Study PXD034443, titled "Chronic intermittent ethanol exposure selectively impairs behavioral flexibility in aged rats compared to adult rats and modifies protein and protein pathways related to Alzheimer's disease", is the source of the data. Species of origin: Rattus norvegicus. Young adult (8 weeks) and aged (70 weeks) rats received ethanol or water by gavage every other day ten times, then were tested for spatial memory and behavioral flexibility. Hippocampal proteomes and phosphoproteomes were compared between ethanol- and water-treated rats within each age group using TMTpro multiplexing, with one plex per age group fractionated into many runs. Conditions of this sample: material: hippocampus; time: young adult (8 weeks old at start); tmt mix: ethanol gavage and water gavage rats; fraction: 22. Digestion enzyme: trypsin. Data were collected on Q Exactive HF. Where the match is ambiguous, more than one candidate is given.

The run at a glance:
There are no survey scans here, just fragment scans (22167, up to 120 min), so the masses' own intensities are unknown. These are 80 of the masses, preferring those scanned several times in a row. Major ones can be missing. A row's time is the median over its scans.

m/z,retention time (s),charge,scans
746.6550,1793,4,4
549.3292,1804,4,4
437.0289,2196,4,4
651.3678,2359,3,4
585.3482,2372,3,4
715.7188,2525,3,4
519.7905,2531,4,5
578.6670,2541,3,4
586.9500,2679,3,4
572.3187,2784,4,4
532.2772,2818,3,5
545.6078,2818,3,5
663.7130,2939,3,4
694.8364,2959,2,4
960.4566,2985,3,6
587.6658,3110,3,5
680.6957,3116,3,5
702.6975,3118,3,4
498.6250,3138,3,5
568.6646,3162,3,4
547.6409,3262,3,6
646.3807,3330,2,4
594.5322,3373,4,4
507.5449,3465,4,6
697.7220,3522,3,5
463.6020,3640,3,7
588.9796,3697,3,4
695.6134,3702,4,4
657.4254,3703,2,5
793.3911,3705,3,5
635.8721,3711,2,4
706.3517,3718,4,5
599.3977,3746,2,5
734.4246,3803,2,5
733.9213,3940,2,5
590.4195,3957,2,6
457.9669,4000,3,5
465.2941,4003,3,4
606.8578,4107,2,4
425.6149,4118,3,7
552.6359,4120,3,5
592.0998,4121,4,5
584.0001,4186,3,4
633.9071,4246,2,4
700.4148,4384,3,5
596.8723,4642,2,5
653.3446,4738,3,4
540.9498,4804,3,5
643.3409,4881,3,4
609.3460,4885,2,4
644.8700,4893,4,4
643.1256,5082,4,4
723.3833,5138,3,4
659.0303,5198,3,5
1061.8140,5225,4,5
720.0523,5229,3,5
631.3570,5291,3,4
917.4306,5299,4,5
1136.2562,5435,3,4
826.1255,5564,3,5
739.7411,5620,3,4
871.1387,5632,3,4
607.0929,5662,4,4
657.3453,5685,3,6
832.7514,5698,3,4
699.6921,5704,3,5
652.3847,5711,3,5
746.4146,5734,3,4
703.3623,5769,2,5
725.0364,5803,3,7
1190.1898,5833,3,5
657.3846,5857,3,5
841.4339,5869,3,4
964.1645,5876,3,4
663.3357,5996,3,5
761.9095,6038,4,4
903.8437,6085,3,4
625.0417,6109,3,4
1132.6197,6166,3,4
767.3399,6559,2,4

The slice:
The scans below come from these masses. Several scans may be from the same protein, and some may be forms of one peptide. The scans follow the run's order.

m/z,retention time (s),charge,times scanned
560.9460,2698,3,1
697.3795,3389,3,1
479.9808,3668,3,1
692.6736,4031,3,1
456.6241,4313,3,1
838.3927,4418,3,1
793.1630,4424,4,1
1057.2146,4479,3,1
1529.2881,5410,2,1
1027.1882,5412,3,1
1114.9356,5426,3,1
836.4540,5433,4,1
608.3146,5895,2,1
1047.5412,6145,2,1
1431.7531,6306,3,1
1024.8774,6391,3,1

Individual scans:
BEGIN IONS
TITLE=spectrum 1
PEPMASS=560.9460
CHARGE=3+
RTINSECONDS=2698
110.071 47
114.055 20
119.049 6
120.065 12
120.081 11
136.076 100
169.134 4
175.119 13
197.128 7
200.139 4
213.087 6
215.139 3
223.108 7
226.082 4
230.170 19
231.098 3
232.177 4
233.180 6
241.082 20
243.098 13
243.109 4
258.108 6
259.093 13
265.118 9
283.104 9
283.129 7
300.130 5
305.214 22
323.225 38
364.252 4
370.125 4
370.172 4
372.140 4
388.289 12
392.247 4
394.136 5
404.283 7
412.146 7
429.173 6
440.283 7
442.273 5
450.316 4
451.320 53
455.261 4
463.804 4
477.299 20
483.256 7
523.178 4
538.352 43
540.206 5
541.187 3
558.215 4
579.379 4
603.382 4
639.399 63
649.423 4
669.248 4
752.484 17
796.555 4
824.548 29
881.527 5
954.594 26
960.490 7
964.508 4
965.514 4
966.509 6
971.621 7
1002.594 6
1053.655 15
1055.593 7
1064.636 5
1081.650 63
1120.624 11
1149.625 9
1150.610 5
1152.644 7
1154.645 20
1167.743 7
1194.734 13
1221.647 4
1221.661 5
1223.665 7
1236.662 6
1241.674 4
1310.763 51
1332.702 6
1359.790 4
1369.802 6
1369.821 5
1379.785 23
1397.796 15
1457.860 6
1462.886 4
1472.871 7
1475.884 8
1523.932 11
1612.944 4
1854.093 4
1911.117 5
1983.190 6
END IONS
Proposed peptide: [Acetyl]-AEEEGNQEITSK[TMTpro]
Confidence in the match: 99%
Source protein: Swi5-dependent recombination DNA repair protein 1 homolog (rCG_57555, A6JHR1)
Labelled peaks: y1 at 451.320, y2 at 538.352, y3 at 639.399, y4 at 752.484, y5 at 881.527, b1 at 114.055, b2 at 243.098, b3 at 372.140, whole tag at 305.214

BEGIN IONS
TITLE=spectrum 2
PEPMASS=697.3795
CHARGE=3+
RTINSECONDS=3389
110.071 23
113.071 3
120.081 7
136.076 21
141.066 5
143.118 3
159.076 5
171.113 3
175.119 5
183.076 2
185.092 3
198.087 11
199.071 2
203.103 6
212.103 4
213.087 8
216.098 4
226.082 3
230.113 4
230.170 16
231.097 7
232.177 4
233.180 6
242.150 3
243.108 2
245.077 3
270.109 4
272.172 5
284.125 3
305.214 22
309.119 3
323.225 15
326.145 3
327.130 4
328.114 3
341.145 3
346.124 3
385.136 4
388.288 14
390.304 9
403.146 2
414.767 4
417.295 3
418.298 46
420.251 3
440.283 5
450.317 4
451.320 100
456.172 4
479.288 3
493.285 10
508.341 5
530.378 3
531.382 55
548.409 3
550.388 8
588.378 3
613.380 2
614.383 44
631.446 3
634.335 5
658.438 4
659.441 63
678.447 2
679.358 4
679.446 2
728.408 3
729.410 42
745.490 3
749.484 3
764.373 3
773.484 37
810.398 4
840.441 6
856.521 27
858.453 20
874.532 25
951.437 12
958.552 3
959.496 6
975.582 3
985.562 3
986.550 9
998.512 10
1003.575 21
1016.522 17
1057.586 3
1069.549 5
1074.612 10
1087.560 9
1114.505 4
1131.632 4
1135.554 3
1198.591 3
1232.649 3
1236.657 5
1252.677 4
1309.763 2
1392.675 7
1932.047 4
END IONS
Proposed peptide: [TMTpro]-IIQNTEAGTEDYK[TMTpro]
Confidence in the match: 99%
Source protein: Rho/Rac guanine nucleotide exchange factor 18 (Arhgef18, A0A8I5ZLL3)
Labelled peaks: y1 at 451.320, y2 at 614.383, y3 at 729.410, y4 at 858.453, y5 at 959.496, y6 at 1016.522, y7 at 1087.560, b1 at 418.298, b2 at 531.382, b3 at 659.441, b4 at 773.484, b5 at 874.532, b6 at 1003.575, b7 at 1074.612, b8 at 1131.632, y4-H2O at 840.441, y6-H2O at 998.512, y7-H2O at 1069.549, y8-H2O at 1198.591, b5-H2O at 856.521, b6-H2O at 985.562, b6-NH3 at 986.550, b7-NH3 at 1057.586, a1 at 390.304, a3 at 631.446, a4 at 745.490, a6 at 975.582, GT-H2O internal at 141.066, GT internal at 159.076, NT-H2O internal at 198.087, TE-CO internal at 203.103, AGT-H2O internal at 212.103, TE-H2O internal at 213.087, NT internal at 216.098, AGT internal at 230.113, TE internal at 231.097, IQ internal at 242.150, QN internal at 243.108, ED internal at 245.077, TED-H2O internal at 328.114, TED internal at 346.124, GTED internal at 403.146, immonium Y at 136.076, whole tag at 305.214

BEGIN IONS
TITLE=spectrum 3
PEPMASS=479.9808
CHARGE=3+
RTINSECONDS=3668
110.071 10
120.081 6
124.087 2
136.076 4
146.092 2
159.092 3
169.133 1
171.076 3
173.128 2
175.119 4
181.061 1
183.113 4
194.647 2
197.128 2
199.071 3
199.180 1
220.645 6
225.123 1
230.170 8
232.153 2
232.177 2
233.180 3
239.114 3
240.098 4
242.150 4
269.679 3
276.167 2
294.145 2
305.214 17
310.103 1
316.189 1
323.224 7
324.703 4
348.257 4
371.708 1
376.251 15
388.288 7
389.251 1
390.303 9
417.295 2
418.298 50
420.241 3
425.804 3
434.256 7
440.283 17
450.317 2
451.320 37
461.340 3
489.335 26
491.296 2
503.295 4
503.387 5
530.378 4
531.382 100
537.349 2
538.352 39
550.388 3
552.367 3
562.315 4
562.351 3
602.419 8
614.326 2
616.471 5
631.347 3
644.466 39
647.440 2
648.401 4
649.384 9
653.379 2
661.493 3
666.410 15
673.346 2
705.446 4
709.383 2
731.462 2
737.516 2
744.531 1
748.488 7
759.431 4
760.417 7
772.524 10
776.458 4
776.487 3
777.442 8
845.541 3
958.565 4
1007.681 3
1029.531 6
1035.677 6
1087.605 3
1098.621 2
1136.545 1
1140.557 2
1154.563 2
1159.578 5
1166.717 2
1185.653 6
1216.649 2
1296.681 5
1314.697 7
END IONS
Proposed peptide: [TMTpro]-LLLQQSK[TMTpro]
Confidence in the match: 99%
Source protein: Rho/Rac guanine nucleotide exchange factor 18 (Arhgef18, A0A8I5ZLL3)
Labelled peaks: y1 at 451.320, y2 at 538.352, y2^2 at 269.679, y3 at 666.410, b1 at 418.298, b2 at 531.382, b3 at 644.466, b4 at 772.524, y3-H2O at 648.401, y3-NH3 at 649.384, y3-H2O^2 at 324.703, y4-H2O at 776.458, y4-NH3 at 777.442, a1 at 390.303, a2 at 503.387, a3 at 616.471, a4 at 744.531, LQ internal at 242.150, whole tag at 305.214

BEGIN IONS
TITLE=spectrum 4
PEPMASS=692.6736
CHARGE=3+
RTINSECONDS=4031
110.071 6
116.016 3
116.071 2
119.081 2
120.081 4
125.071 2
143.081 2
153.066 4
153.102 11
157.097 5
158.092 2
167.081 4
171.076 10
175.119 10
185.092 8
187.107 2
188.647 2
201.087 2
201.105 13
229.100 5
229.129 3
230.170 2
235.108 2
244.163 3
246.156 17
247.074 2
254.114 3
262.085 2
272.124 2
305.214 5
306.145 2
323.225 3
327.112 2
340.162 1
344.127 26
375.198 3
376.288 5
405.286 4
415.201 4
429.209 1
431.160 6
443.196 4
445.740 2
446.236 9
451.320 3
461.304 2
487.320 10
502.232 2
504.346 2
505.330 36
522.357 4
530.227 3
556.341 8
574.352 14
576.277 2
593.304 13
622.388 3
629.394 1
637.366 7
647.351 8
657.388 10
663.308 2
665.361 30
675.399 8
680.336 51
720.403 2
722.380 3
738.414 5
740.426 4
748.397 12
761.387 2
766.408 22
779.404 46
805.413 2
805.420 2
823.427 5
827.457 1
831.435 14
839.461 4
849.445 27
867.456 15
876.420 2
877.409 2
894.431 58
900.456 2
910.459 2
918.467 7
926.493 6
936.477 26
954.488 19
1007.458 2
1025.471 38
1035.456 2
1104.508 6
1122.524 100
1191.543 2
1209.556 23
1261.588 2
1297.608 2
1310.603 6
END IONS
Proposed peptide: [TMTpro]-VTC[Carbamidomethyl]TTSPMDVSFAEAR
Confidence in the match: 99%
Source protein: Tubulin-specific chaperone D (rCG_35584, A6HLP7)
Labelled peaks: y1 at 175.119, y2 at 246.156, y3 at 375.198, y4 at 446.236, y5 at 593.304, y6 at 680.336, y7 at 779.404, y8 at 894.431, y9 at 1025.471, y10 at 1122.524, y11 at 1209.556, y12 at 1310.603, b2 at 505.330, b3 at 665.361, b4 at 766.408, b5 at 867.456, b6 at 954.488, b9 at 1297.608, y1-NH3 at 158.092, y2-NH3 at 229.129, y4-NH3 at 429.209, y5-NH3 at 576.277, y6-NH3 at 663.308, y7-H2O at 761.387, y8-H2O at 876.420, y8-NH3 at 877.409, y9-H2O at 1007.458, y10-H2O at 1104.508, y11-H2O at 1191.543, b2-H2O at 487.320, b3-H2O at 647.351, b4-H2O at 748.397, b5-H2O at 849.445, b6-H2O at 936.477, a1 at 376.288, a3 at 637.366, a4 at 738.414, a5 at 839.461, a6 at 926.493, SP-CO internal at 157.097, SP-H2O internal at 167.081, SP internal at 185.092, VS internal at 187.107, AE internal at 201.087, PM-CO internal at 201.105, PM internal at 229.100, SF internal at 235.108, MD internal at 247.074, AEA-H2O internal at 254.114, TC[Carbamidomethyl] internal at 262.085, AEA internal at 272.124, SFA internal at 306.145, PMD internal at 344.127, SPMD internal at 431.160, PMDV internal at 443.196, PMDVS internal at 530.227, immonium F at 120.081, whole tag at 305.214

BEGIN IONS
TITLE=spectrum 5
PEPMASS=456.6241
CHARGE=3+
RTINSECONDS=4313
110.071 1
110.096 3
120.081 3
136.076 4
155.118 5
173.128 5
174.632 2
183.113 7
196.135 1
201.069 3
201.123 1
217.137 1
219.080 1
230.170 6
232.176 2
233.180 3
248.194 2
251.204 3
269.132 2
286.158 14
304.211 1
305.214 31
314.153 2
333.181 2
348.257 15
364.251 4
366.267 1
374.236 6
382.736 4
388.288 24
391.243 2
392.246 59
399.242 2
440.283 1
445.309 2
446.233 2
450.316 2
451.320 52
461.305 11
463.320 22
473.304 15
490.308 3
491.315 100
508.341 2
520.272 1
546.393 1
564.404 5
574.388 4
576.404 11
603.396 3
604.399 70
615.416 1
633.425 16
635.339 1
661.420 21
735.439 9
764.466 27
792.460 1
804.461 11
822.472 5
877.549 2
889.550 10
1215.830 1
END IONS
Proposed peptide: [TMTpro]-SVLMS[Dehydrated]LK[TMTpro]
Confidence in the match: 85%
Could also be: something else, probability 15%
Source protein: Clathrin light chain B (Cltb, P08082)
Labelled peaks: y1 at 451.320, y2 at 564.404, y3 at 633.425, y4 at 764.466, y4^2 at 382.736, y5 at 877.549, b1 at 392.246, b2 at 491.315, b3 at 604.399, b4 at 735.439, b5 at 804.461, y2-H2O at 546.393, y3-H2O at 615.416, b2-H2O at 473.304, a1 at 364.251, a2 at 463.320, a3 at 576.404, S[Dehydrated]L-CO internal at 155.118, S[Dehydrated]L internal at 183.113, MS[Dehydrated] internal at 201.069, LMS[Dehydrated] internal at 314.153, whole tag at 305.214

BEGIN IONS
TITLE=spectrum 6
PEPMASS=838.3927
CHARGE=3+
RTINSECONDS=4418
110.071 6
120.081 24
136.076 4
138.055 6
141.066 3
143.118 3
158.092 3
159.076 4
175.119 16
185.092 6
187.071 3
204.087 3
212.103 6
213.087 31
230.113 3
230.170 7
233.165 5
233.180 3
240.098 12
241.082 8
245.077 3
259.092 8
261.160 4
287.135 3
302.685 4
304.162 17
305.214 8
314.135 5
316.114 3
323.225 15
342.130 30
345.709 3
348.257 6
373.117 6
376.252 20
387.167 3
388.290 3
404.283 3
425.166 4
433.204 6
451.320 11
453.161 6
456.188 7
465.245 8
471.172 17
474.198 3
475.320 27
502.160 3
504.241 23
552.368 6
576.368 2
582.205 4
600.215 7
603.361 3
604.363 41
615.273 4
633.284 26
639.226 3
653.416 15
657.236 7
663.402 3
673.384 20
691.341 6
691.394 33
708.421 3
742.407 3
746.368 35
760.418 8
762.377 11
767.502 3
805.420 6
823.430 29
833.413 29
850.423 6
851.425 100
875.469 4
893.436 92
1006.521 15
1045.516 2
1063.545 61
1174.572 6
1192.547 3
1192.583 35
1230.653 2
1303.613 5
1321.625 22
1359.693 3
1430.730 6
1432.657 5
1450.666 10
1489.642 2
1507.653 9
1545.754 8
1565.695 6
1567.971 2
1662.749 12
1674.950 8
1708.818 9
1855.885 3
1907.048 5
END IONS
Proposed peptide: [TMTpro]-AVESC[Carbamidomethyl]PDEEEGIFLEAEER
Confidence in the match: 99%
Source protein: Rho/Rac guanine nucleotide exchange factor 18 (Arhgef18, A0A8I5ZLL3)
Labelled peaks: y1 at 175.119, y2 at 304.162, y3 at 433.204, y4 at 504.241, y5 at 633.284, y6 at 746.368, y7 at 893.436, y8 at 1006.521, y9 at 1063.545, y10 at 1192.583, y11 at 1321.625, y12 at 1450.666, y13 at 1565.695, y14 at 1662.749, b1 at 376.252, b2 at 475.320, b3 at 604.363, b4 at 691.394, b5 at 851.425, b8 at 1192.547, b11 at 1507.653, y1-NH3 at 158.092, y2-NH3 at 287.135, y5-H2O at 615.273, y10-H2O at 1174.572, y11-H2O at 1303.613, y12-H2O at 1432.657, b4-H2O at 673.384, b5-H2O at 833.413, b11-H2O at 1489.642, a1 at 348.257, a3 at 576.368, a4 at 663.402, a5 at 823.430, EG-CO internal at 159.076, PD-CO internal at 185.092, EG internal at 187.071, PD internal at 213.087, IF-CO internal at 233.165, EE-H2O internal at 241.082, DE internal at 245.077, EE internal at 259.092, IF internal at 261.160, EEG internal at 316.114, PDE internal at 342.130, C[Carbamidomethyl]PD internal at 373.117, PDEE internal at 471.172, C[Carbamidomethyl]PDE internal at 502.160, PDEEE internal at 600.215, PDEEEG internal at 657.236, immonium F at 120.081, whole tag at 305.214

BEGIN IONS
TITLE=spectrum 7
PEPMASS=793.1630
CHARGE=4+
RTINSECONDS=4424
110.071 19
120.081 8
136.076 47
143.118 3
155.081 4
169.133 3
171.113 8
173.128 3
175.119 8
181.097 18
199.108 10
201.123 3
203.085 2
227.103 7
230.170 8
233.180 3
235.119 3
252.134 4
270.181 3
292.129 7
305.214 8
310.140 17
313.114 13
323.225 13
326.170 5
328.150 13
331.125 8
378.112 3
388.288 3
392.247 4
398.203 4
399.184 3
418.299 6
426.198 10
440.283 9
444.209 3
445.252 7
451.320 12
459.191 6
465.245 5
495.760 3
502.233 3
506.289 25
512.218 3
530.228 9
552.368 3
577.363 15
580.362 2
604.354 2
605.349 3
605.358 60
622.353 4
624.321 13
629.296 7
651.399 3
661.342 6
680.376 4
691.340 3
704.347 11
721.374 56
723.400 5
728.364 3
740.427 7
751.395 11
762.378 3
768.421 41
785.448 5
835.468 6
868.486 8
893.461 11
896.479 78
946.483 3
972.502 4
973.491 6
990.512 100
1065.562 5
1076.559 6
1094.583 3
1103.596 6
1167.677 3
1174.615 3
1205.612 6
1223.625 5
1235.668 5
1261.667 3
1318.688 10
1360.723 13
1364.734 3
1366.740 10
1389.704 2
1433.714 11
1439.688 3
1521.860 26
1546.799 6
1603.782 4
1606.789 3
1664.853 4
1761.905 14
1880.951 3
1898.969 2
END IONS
Proposed peptide: [TMTpro]-SNVYQPTEMAVVLN[Deamidated]GGTIPTAPPSHAGR
Confidence in the match: 90%
Source protein: Gprc5b protein (Gprc5b, B2RZ13)
Labelled peaks: y1 at 175.119, y6 at 624.321, y7 at 721.374, y9 at 893.461, y10 at 990.512, y10^2 at 495.760, y11 at 1103.596, y13 at 1261.667, y14 at 1318.688, y15 at 1433.714, y16 at 1546.799, y27^2 at 1389.704, b1 at 392.247, b2 at 506.289, b3 at 605.358, b4 at 768.421, b5 at 896.479, b7 at 1094.583, b8 at 1223.625, y7-NH3 at 704.347, y10-H2O at 972.502, y10-NH3 at 973.491, b4-NH3 at 751.395, b8-H2O at 1205.612, a3 at 577.363, a4 at 740.427, a5 at 868.486, AV-CO internal at 143.118, AV internal at 171.113, PT-H2O internal at 181.097, PT internal at 199.108, MA internal at 203.085, AVV internal at 270.181, YQ internal at 292.129, PTE-H2O internal at 310.140, PTE internal at 328.150, N[Deamidated]GGT internal at 331.125, PTEM internal at 459.191, PTEMA internal at 530.228, PTEMAV internal at 629.296, immonium H at 110.071, immonium Y at 136.076, whole tag at 305.214

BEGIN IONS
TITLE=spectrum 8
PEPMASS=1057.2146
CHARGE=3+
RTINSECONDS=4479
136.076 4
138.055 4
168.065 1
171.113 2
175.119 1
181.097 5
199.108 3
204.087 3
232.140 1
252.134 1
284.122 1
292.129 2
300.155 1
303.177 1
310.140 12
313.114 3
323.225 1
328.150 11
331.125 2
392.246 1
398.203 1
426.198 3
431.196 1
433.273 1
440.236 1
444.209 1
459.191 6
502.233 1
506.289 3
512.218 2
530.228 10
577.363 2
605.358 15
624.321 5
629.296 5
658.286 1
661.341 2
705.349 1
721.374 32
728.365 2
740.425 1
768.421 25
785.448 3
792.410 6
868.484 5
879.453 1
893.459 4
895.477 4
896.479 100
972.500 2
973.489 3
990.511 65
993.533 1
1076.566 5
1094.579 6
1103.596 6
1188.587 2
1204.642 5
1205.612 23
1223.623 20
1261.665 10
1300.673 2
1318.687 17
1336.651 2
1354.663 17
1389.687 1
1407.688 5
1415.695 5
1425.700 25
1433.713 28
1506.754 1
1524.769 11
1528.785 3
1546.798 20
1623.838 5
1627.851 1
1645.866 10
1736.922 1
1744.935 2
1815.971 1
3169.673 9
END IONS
The same neutral mass as scan 7, at another charge. Recurring here: that scan's y9, y10, y11, y13, y14, y15, y16 and y27^2.
Proposed peptide: [TMTpro]-SNVYQPTEMAVVLN[Deamidated]GGTIPTAPPSHAGR
Confidence in the match: 99%
Source protein: Gprc5b protein (Gprc5b, B2RZ13)
Labelled peaks: y1 at 175.119, y2 at 232.140, y3 at 303.177, y4 at 440.236, y6 at 624.321, y7 at 721.374, y8 at 792.410, y9 at 893.459, y10 at 990.511, y11 at 1103.596, y12 at 1204.642, y13 at 1261.665, y14 at 1318.687, y15 at 1433.713, y16 at 1546.798, y17 at 1645.866, y18 at 1744.935, y19 at 1815.971, y27^2 at 1389.687, b1 at 392.246, b2 at 506.289, b3 at 605.358, b4 at 768.421, b5 at 896.479, b6 at 993.533, b7 at 1094.579, b8 at 1223.623, b9 at 1354.663, b10 at 1425.700, b11 at 1524.769, b12 at 1623.838, b13 at 1736.922, y10-H2O at 972.500, y10-NH3 at 973.489, y14-H2O at 1300.673, y15-H2O at 1415.695, y16-H2O at 1528.785, y17-H2O at 1627.851, b5-NH3 at 879.453, b7-H2O at 1076.566, b8-H2O at 1205.612, b9-H2O at 1336.651, b10-H2O at 1407.688, b11-H2O at 1506.754, a3 at 577.363, a4 at 740.425, a5 at 868.484, AV internal at 171.113, PT-H2O internal at 181.097, PT internal at 199.108, YQ internal at 292.129, PTE-H2O internal at 310.140, PTE internal at 328.150, N[Deamidated]GGT internal at 331.125, EMAV internal at 431.196, PTEM internal at 459.191, PTEMA internal at 530.228, PTEMAV internal at 629.296, immonium Y at 136.076

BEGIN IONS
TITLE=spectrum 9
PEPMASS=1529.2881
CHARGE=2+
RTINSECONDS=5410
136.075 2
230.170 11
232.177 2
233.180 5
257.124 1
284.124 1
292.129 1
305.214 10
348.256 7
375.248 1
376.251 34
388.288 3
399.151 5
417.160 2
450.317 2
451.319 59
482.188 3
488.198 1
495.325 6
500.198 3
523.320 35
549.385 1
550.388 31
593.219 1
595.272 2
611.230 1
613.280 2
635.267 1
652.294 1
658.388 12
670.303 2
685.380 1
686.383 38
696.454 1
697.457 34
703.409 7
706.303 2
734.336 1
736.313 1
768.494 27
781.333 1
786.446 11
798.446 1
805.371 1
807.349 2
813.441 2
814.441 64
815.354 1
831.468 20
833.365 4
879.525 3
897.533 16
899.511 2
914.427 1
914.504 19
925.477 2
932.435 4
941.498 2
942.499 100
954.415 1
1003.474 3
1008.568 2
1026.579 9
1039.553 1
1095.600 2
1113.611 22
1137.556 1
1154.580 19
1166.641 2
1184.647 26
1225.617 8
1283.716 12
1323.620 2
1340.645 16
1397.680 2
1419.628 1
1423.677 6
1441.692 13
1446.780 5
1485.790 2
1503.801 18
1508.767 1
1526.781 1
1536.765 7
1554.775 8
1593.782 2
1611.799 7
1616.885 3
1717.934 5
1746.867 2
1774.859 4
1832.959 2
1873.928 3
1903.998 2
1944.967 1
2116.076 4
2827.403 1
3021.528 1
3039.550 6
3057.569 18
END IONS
Proposed peptide: [TMTpro]-AFYQQPDADTIGYVASEEAFVK[TMTpro]
Confidence in the match: 99%
Source protein: Clathrin light chain B (Cltb, P08082)
Labelled peaks: y1 at 451.319, y2 at 550.388, y3 at 697.457, y4 at 768.494, y5 at 897.533, y6 at 1026.579, y7 at 1113.611, y8 at 1184.647, y9 at 1283.716, y10 at 1446.780, y11 at 1503.801, y12 at 1616.885, y13 at 1717.934, y14 at 1832.959, y15 at 1903.998, y17 at 2116.076, b1 at 376.251, b2 at 523.320, b3 at 686.383, b4 at 814.441, b5 at 942.499, b6 at 1039.553, b7 at 1154.580, b8 at 1225.617, b9 at 1340.645, b10 at 1441.692, b11 at 1554.775, b12 at 1611.799, b13 at 1774.859, b14 at 1873.928, b15 at 1944.967, y5-H2O at 879.525, y6-H2O at 1008.568, y7-H2O at 1095.600, y8-H2O at 1166.641, y11-H2O at 1485.790, b5-NH3 at 925.477, b7-NH3 at 1137.556, b9-NH3 at 1323.620, b10-H2O at 1423.677, b11-H2O at 1536.765, b12-H2O at 1593.782, a1 at 348.256, a2 at 495.325, a3 at 658.388, a4 at 786.446, a5 at 914.504, a11 at 1526.781, a13 at 1746.867, parent at 3057.569, QQ internal at 257.124, PDA internal at 284.124, YQ internal at 292.129, PDAD internal at 399.151, ASEE internal at 417.160, PDADT internal at 500.198, PDADTI internal at 613.280, immonium Y at 136.075, whole tag at 305.214

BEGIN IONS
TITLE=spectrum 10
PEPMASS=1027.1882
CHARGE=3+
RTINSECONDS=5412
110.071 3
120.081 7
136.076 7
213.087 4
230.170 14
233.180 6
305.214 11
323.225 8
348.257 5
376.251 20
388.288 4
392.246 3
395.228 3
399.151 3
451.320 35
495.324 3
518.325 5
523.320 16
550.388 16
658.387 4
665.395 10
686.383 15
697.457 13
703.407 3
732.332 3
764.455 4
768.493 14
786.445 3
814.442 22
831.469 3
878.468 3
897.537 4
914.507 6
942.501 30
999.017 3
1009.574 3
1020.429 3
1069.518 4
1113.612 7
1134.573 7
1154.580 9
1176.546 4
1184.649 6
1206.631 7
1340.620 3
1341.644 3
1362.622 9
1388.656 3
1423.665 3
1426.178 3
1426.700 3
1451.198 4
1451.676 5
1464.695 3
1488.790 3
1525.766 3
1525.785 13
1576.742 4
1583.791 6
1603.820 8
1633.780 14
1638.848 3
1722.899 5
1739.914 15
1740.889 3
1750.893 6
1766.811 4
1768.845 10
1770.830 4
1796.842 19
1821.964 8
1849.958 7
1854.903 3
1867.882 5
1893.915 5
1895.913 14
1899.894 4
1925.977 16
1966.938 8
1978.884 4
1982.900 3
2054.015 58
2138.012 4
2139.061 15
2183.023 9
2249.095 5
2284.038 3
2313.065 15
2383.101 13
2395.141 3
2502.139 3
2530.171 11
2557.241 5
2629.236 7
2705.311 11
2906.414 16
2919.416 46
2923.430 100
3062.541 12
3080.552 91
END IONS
Proposed peptide: not identified

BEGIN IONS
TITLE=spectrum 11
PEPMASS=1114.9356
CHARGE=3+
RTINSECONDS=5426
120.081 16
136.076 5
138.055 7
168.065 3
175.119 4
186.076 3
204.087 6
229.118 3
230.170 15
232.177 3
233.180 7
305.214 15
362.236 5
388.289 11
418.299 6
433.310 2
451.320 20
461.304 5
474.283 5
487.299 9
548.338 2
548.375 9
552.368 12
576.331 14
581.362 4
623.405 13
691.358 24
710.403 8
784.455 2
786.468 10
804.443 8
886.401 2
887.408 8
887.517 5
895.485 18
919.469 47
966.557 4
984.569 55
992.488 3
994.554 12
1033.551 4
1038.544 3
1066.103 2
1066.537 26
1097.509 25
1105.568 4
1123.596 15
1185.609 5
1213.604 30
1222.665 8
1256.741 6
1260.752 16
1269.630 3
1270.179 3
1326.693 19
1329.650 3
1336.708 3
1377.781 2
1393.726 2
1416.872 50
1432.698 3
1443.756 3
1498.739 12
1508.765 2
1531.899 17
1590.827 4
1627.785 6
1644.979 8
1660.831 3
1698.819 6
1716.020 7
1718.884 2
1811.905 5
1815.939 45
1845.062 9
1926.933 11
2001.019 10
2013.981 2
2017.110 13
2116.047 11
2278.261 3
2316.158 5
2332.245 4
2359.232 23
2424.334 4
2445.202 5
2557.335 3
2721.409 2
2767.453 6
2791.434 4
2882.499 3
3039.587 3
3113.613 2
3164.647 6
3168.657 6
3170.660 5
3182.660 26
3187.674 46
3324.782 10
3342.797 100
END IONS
Proposed peptide: [TMTpro]-GVDDLDFFIGDEAIDK[TMTpro]PTYATK[TMTpro]
Confidence in the match: 99%
Source protein: Actin related protein 3B (Actr3b, A0ABK0LJX9)
Labelled peaks: y1 at 451.320, y2 at 552.368, y3 at 623.405, y4 at 786.468, y5 at 887.517, y6 at 984.569, y7 at 1416.872, y8 at 1531.899, y9 at 1644.979, y10 at 1716.020, y11 at 1845.062, y13 at 2017.110, y16 at 2424.334, y17^2 at 1270.179, y19 at 2767.453, y20 at 2882.499, b1 at 362.236, b2 at 461.304, b3 at 576.331, b4 at 691.358, b5 at 804.443, b6 at 919.469, b7 at 1066.537, b8 at 1213.604, b9 at 1326.693, b11 at 1498.739, b12 at 1627.785, b13 at 1698.819, b14 at 1811.905, b15 at 1926.933, b16 at 2359.232, b18 at 2557.335, b20 at 2791.434, y6-H2O at 966.557, a2 at 433.310, a3 at 548.338, a7 at 1038.544, a8 at 1185.609, parent at 3342.797, DL internal at 229.118, immonium F at 120.081, immonium Y at 136.076, whole tag at 305.214

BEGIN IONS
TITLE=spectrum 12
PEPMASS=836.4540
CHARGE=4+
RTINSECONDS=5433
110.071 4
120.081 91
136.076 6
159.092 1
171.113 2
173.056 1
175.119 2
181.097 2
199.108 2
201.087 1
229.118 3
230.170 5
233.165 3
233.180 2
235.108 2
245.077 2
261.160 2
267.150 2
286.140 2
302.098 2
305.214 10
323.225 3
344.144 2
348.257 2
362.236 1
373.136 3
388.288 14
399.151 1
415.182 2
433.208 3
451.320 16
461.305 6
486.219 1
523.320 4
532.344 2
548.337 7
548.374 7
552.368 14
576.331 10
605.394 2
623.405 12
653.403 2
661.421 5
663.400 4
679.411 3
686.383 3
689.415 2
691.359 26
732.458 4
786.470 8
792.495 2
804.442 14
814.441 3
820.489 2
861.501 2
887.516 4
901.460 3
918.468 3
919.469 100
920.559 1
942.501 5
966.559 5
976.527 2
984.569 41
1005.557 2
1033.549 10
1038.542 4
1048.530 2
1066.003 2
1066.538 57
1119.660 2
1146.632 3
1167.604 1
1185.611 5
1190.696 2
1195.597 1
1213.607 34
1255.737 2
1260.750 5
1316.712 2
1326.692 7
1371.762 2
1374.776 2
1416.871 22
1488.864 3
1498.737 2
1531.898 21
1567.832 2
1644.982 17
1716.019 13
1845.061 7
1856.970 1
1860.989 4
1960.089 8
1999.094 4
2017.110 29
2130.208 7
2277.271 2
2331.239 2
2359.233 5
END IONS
Same neutral mass as scan 11, in a different charge state and at about the same time. The peaks in common include scan 11's y5, y6, y7, y8, y9, y10, y11 and y13.
Proposed peptide: [TMTpro]-GVDDLDFFIGDEAIDK[TMTpro]PTYATK[TMTpro]
Confidence in the match: 99%
Source protein: Actin related protein 3B (Actr3b, A0ABK0LJX9)
Labelled peaks: y1 at 451.320, y2 at 552.368, y3 at 623.405, y4 at 786.470, y5 at 887.516, y6 at 984.569, y7 at 1416.871, y8 at 1531.898, y9 at 1644.982, y10 at 1716.019, y11 at 1845.061, y12 at 1960.089, y13 at 2017.110, y14 at 2130.208, y15 at 2277.271, b1 at 362.236, b2 at 461.305, b3 at 576.331, b4 at 691.359, b5 at 804.442, b6 at 919.469, b7 at 1066.538, b8 at 1213.607, b9 at 1326.692, b11 at 1498.737, b16 at 2359.233, y3-H2O at 605.394, y6-H2O at 966.559, y13-H2O at 1999.094, b6-H2O at 901.460, b7-H2O at 1048.530, b8-H2O at 1195.597, a3 at 548.337, a7 at 1038.542, a8 at 1185.611, a16 at 2331.239, IG internal at 171.113, GD internal at 173.056, PT-H2O internal at 181.097, PT internal at 199.108, EA internal at 201.087, DL internal at 229.118, FI-CO internal at 233.165, YA internal at 235.108, DE internal at 245.077, FI internal at 261.160, IGD internal at 286.140, GDE internal at 302.098, DDL internal at 344.144, GDEA internal at 373.136, IGDE internal at 415.182, FIGD internal at 433.208, IDK[TMTpro] internal at 661.421, AIDK[TMTpro] internal at 732.458, immonium F at 120.081, immonium Y at 136.076, whole tag at 305.214

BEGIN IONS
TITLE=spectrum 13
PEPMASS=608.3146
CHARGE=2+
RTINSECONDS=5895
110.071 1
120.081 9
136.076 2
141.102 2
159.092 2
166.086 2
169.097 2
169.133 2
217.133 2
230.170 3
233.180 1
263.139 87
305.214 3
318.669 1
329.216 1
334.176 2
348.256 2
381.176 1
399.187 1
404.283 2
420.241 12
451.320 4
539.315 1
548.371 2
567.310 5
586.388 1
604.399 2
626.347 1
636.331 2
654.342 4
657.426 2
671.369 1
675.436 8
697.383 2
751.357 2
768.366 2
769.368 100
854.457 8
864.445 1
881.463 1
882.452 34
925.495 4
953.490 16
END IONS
Proposed peptide: [TMTpro]-DFSDLAPF
Confidence in the match: 99%
Source protein: Lon protease homolog, mitochondrial (Lonp1, Q924S5)
Labelled peaks: y1 at 166.086, y2 at 263.139, y3 at 334.176, b1 at 420.241, b2 at 567.310, b3 at 654.342, b4 at 769.368, b5 at 882.452, b6 at 953.490, b3-H2O at 636.331, b4-H2O at 751.357, b5-H2O at 864.445, a2 at 539.315, a3 at 626.347, a5 at 854.457, a6 at 925.495, AP-CO internal at 141.102, AP internal at 169.097, immonium F at 120.081, whole tag at 305.214

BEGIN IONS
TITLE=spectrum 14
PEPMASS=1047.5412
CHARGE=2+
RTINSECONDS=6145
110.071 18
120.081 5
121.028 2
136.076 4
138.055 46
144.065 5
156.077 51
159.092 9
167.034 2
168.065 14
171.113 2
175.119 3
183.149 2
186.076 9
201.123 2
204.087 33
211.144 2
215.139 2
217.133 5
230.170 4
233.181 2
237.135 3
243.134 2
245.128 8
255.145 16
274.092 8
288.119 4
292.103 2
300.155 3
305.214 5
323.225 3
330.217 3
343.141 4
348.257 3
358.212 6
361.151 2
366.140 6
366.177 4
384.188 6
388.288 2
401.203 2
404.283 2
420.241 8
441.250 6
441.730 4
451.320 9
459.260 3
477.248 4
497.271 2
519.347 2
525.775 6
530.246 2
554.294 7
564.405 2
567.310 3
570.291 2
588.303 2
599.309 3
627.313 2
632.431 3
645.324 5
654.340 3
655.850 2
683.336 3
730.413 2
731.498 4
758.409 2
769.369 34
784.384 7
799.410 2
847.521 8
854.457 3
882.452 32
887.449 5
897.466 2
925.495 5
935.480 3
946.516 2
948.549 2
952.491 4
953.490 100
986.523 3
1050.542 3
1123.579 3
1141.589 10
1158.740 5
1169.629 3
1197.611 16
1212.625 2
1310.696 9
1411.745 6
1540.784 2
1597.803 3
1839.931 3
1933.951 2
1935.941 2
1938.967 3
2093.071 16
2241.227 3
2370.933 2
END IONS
Relative to scan 13, this peptide measures about 878.45 Da heavier. Recurring here: scan 13's b1, b2, b3, b4, b5 and b6. Shifted by that mass: scan 13's y2 to 1141.589 (y10 here), y3 to 1212.625 (y11 here).
Proposed peptide: [TMTpro]-DFSDLAPFITEGLEVH
Confidence in the match: 99%
Source protein: Lon protease homolog, mitochondrial (Lonp1, Q924S5)
Labelled peaks: y1 at 156.077, y2 at 255.145, y3 at 384.188, y4 at 497.271, y5 at 554.294, y6 at 683.336, y7 at 784.384, y8 at 897.466, y10 at 1141.589, y11 at 1212.625, b1 at 420.241, b2 at 567.310, b3 at 654.340, b4 at 769.369, b5 at 882.452, b6 at 953.490, b7 at 1050.542, b8 at 1197.611, b9 at 1310.696, b10 at 1411.745, b11 at 1540.784, b12 at 1597.803, b14 at 1839.931, y2-H2O at 237.135, y3-H2O at 366.177, y10-H2O at 1123.579, b6-H2O at 935.480, a5 at 854.457, a6 at 925.495, GL internal at 171.113, IT internal at 215.139, PF-CO internal at 217.133, LE internal at 243.134, PF internal at 245.128, TEG internal at 288.119, DLA internal at 300.155, PFI internal at 358.212, ITEG internal at 401.203, PFIT internal at 459.260, PFITE internal at 588.303, PFITEG internal at 645.324, immonium H at 110.071, immonium F at 120.081, whole tag at 305.214

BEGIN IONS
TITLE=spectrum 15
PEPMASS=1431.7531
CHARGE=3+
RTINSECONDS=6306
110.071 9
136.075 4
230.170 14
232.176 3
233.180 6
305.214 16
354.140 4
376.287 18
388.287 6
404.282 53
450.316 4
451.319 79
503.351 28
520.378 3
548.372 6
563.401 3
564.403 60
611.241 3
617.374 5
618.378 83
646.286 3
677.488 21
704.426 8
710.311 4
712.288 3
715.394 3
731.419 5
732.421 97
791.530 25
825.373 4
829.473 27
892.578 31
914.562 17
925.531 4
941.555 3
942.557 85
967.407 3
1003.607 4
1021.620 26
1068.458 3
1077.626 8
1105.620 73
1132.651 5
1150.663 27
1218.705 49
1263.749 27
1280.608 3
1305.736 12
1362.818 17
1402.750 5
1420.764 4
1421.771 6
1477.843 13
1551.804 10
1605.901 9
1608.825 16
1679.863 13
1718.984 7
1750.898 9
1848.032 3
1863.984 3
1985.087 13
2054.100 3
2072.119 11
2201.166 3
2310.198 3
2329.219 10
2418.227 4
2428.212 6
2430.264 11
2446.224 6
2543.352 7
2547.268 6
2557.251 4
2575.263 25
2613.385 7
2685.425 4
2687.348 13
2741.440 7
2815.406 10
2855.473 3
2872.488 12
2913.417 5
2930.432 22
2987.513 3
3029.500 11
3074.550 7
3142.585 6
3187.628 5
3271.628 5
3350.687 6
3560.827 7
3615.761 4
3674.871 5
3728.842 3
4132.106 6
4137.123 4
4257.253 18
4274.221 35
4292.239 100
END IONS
Proposed peptide: [TMTpro]-VVDNPIYLSDMGAALTGAESHELQDVLEETNILK[TMTpro]
Confidence in the match: 99%
Source protein: Lon protease homolog, mitochondrial (Lonp1, Q924S5)
Labelled peaks: y1 at 451.319, y2 at 564.403, y3 at 677.488, y4 at 791.530, y5 at 892.578, y6 at 1021.620, y7 at 1150.663, y8 at 1263.749, y9 at 1362.818, y10 at 1477.843, y11 at 1605.901, y12 at 1718.984, y13 at 1848.032, y14 at 1985.087, y15 at 2072.119, y16 at 2201.166, y18 at 2329.219, y19 at 2430.264, y20 at 2543.352, y22 at 2685.425, b1 at 404.282, b2 at 503.351, b3 at 618.378, b4 at 732.421, b5 at 829.473, b6 at 942.557, b7 at 1105.620, b8 at 1218.705, b9 at 1305.736, b10 at 1420.764, b11 at 1551.804, b12 at 1608.825, b13 at 1679.863, b14 at 1750.898, b15 at 1863.984, b21 at 2446.224, b22 at 2575.263, y6-H2O at 1003.607, y7-H2O at 1132.651, y15-H2O at 2054.100, y24-H2O at 2855.473, b4-NH3 at 715.394, b6-NH3 at 925.531, b10-H2O at 1402.750, b21-H2O at 2428.212, b22-H2O at 2557.251, b25-H2O at 2913.417, a1 at 376.287, a4 at 704.426, a6 at 914.562, a7 at 1077.626, a21 at 2418.227, a22 at 2547.268, ESH internal at 354.140, immonium H at 110.071, immonium Y at 136.075, whole tag at 305.214, b10+i at 1421.771

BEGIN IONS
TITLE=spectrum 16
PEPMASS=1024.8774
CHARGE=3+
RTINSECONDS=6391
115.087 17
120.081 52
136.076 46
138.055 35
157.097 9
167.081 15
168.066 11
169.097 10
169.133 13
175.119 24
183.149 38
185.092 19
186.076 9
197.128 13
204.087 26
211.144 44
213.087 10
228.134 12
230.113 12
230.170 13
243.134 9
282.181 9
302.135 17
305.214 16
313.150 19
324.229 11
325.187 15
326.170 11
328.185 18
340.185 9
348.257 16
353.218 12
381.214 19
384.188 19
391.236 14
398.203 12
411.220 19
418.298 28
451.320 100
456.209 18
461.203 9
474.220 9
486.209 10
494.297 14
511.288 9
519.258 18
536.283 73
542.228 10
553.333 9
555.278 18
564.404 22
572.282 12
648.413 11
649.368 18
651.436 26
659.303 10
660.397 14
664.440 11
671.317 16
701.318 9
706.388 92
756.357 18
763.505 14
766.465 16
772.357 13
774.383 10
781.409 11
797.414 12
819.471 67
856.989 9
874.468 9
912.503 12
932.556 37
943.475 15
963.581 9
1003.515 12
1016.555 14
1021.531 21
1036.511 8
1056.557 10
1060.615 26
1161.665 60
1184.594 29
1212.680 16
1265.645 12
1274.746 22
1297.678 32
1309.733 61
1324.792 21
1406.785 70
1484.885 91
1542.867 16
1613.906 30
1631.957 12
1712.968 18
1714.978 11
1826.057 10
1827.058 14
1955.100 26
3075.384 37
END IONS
Proposed peptide: SDVATVNWNAPSQAFPLITQLLGLPTYR
Confidence in the match: 90%
Source protein: Tubulin-specific chaperone D (rCG_35584, A6HLP7)
Labelled peaks: y1 at 175.119, y4 at 536.283, y5 at 649.368, y5^2 at 325.187, y6 at 706.388, y7 at 819.471, y8 at 932.556, y9 at 1060.615, y10 at 1161.665, y11 at 1274.746, y13 at 1484.885, y14 at 1631.957, b3 at 302.135, b5 at 474.220, y4-NH3 at 519.258, b5-H2O at 456.209, b6-H2O at 555.278, PSQ internal at 313.150, PLI internal at 324.229, APSQ internal at 384.188, NWNA internal at 486.209, PLITQ internal at 553.333, immonium F at 120.081, immonium Y at 136.076

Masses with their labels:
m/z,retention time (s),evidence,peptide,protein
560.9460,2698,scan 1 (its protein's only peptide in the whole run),[Acetyl]-AEEEGNQEITSK[TMTpro],Swi5-dependent recombination DNA repair protein 1 homolog (A6JHR1) (rests on one peptide)
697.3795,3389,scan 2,[TMTpro]-IIQNTEAGTEDYK[TMTpro],Arhgef18
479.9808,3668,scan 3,[TMTpro]-LLLQQSK[TMTpro],Arhgef18
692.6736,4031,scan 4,[TMTpro]-VTC[Carbamidomethyl]TTSPMDVSFAEAR,Tubulin-specific chaperone D (A6HLP7)
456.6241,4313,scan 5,[TMTpro]-SVLMS[Dehydrated]LK[TMTpro],Cltb
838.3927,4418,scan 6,[TMTpro]-AVESC[Carbamidomethyl]PDEEEGIFLEAEER,Arhgef18
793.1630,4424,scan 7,[TMTpro]-SNVYQPTEMAVVLN[Deamidated]GGTIPTAPPSHAGR,Gprc5b
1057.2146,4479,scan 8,[TMTpro]-SNVYQPTEMAVVLN[Deamidated]GGTIPTAPPSHAGR,Gprc5b
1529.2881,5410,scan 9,[TMTpro]-AFYQQPDADTIGYVASEEAFVK[TMTpro],Cltb
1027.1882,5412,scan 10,not assigned,-
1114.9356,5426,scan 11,[TMTpro]-GVDDLDFFIGDEAIDK[TMTpro]PTYATK[TMTpro],Actr3b
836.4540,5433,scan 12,[TMTpro]-GVDDLDFFIGDEAIDK[TMTpro]PTYATK[TMTpro],Actr3b
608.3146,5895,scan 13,[TMTpro]-DFSDLAPF,Lonp1
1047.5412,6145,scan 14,[TMTpro]-DFSDLAPFITEGLEVH,Lonp1
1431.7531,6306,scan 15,[TMTpro]-VVDNPIYLSDMGAALTGAESHELQDVLEETNILK[TMTpro],Lonp1
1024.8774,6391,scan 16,SDVATVNWNAPSQAFPLITQLLGLPTYR,Tubulin-specific chaperone D (A6HLP7)

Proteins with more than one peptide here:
- Scans 2, 3 and 6: 3 peptides of Rho/Rac guanine nucleotide exchange factor 18 (Arhgef18, A0A8I5ZLL3). These scans cover residues 601-607, 648-660 and 819-837 of its 1402 residues.
- Scans 4 and 16: 2 peptides of Tubulin-specific chaperone D (rCG_35584, A6HLP7). These scans cover residues 778-793 and 931-958 of its 1172 residues.
- Scans 5 and 9: 2 peptides of Clathrin light chain B (Cltb, P08082). These scans cover residues 160-181 and 217-223 of its 229 residues.
- Scans 13, 14 and 15: 3 peptides of Lon protease homolog, mitochondrial (Lonp1, Q924S5). These scans cover residues 314-347 and 909-924 of its 950 residues.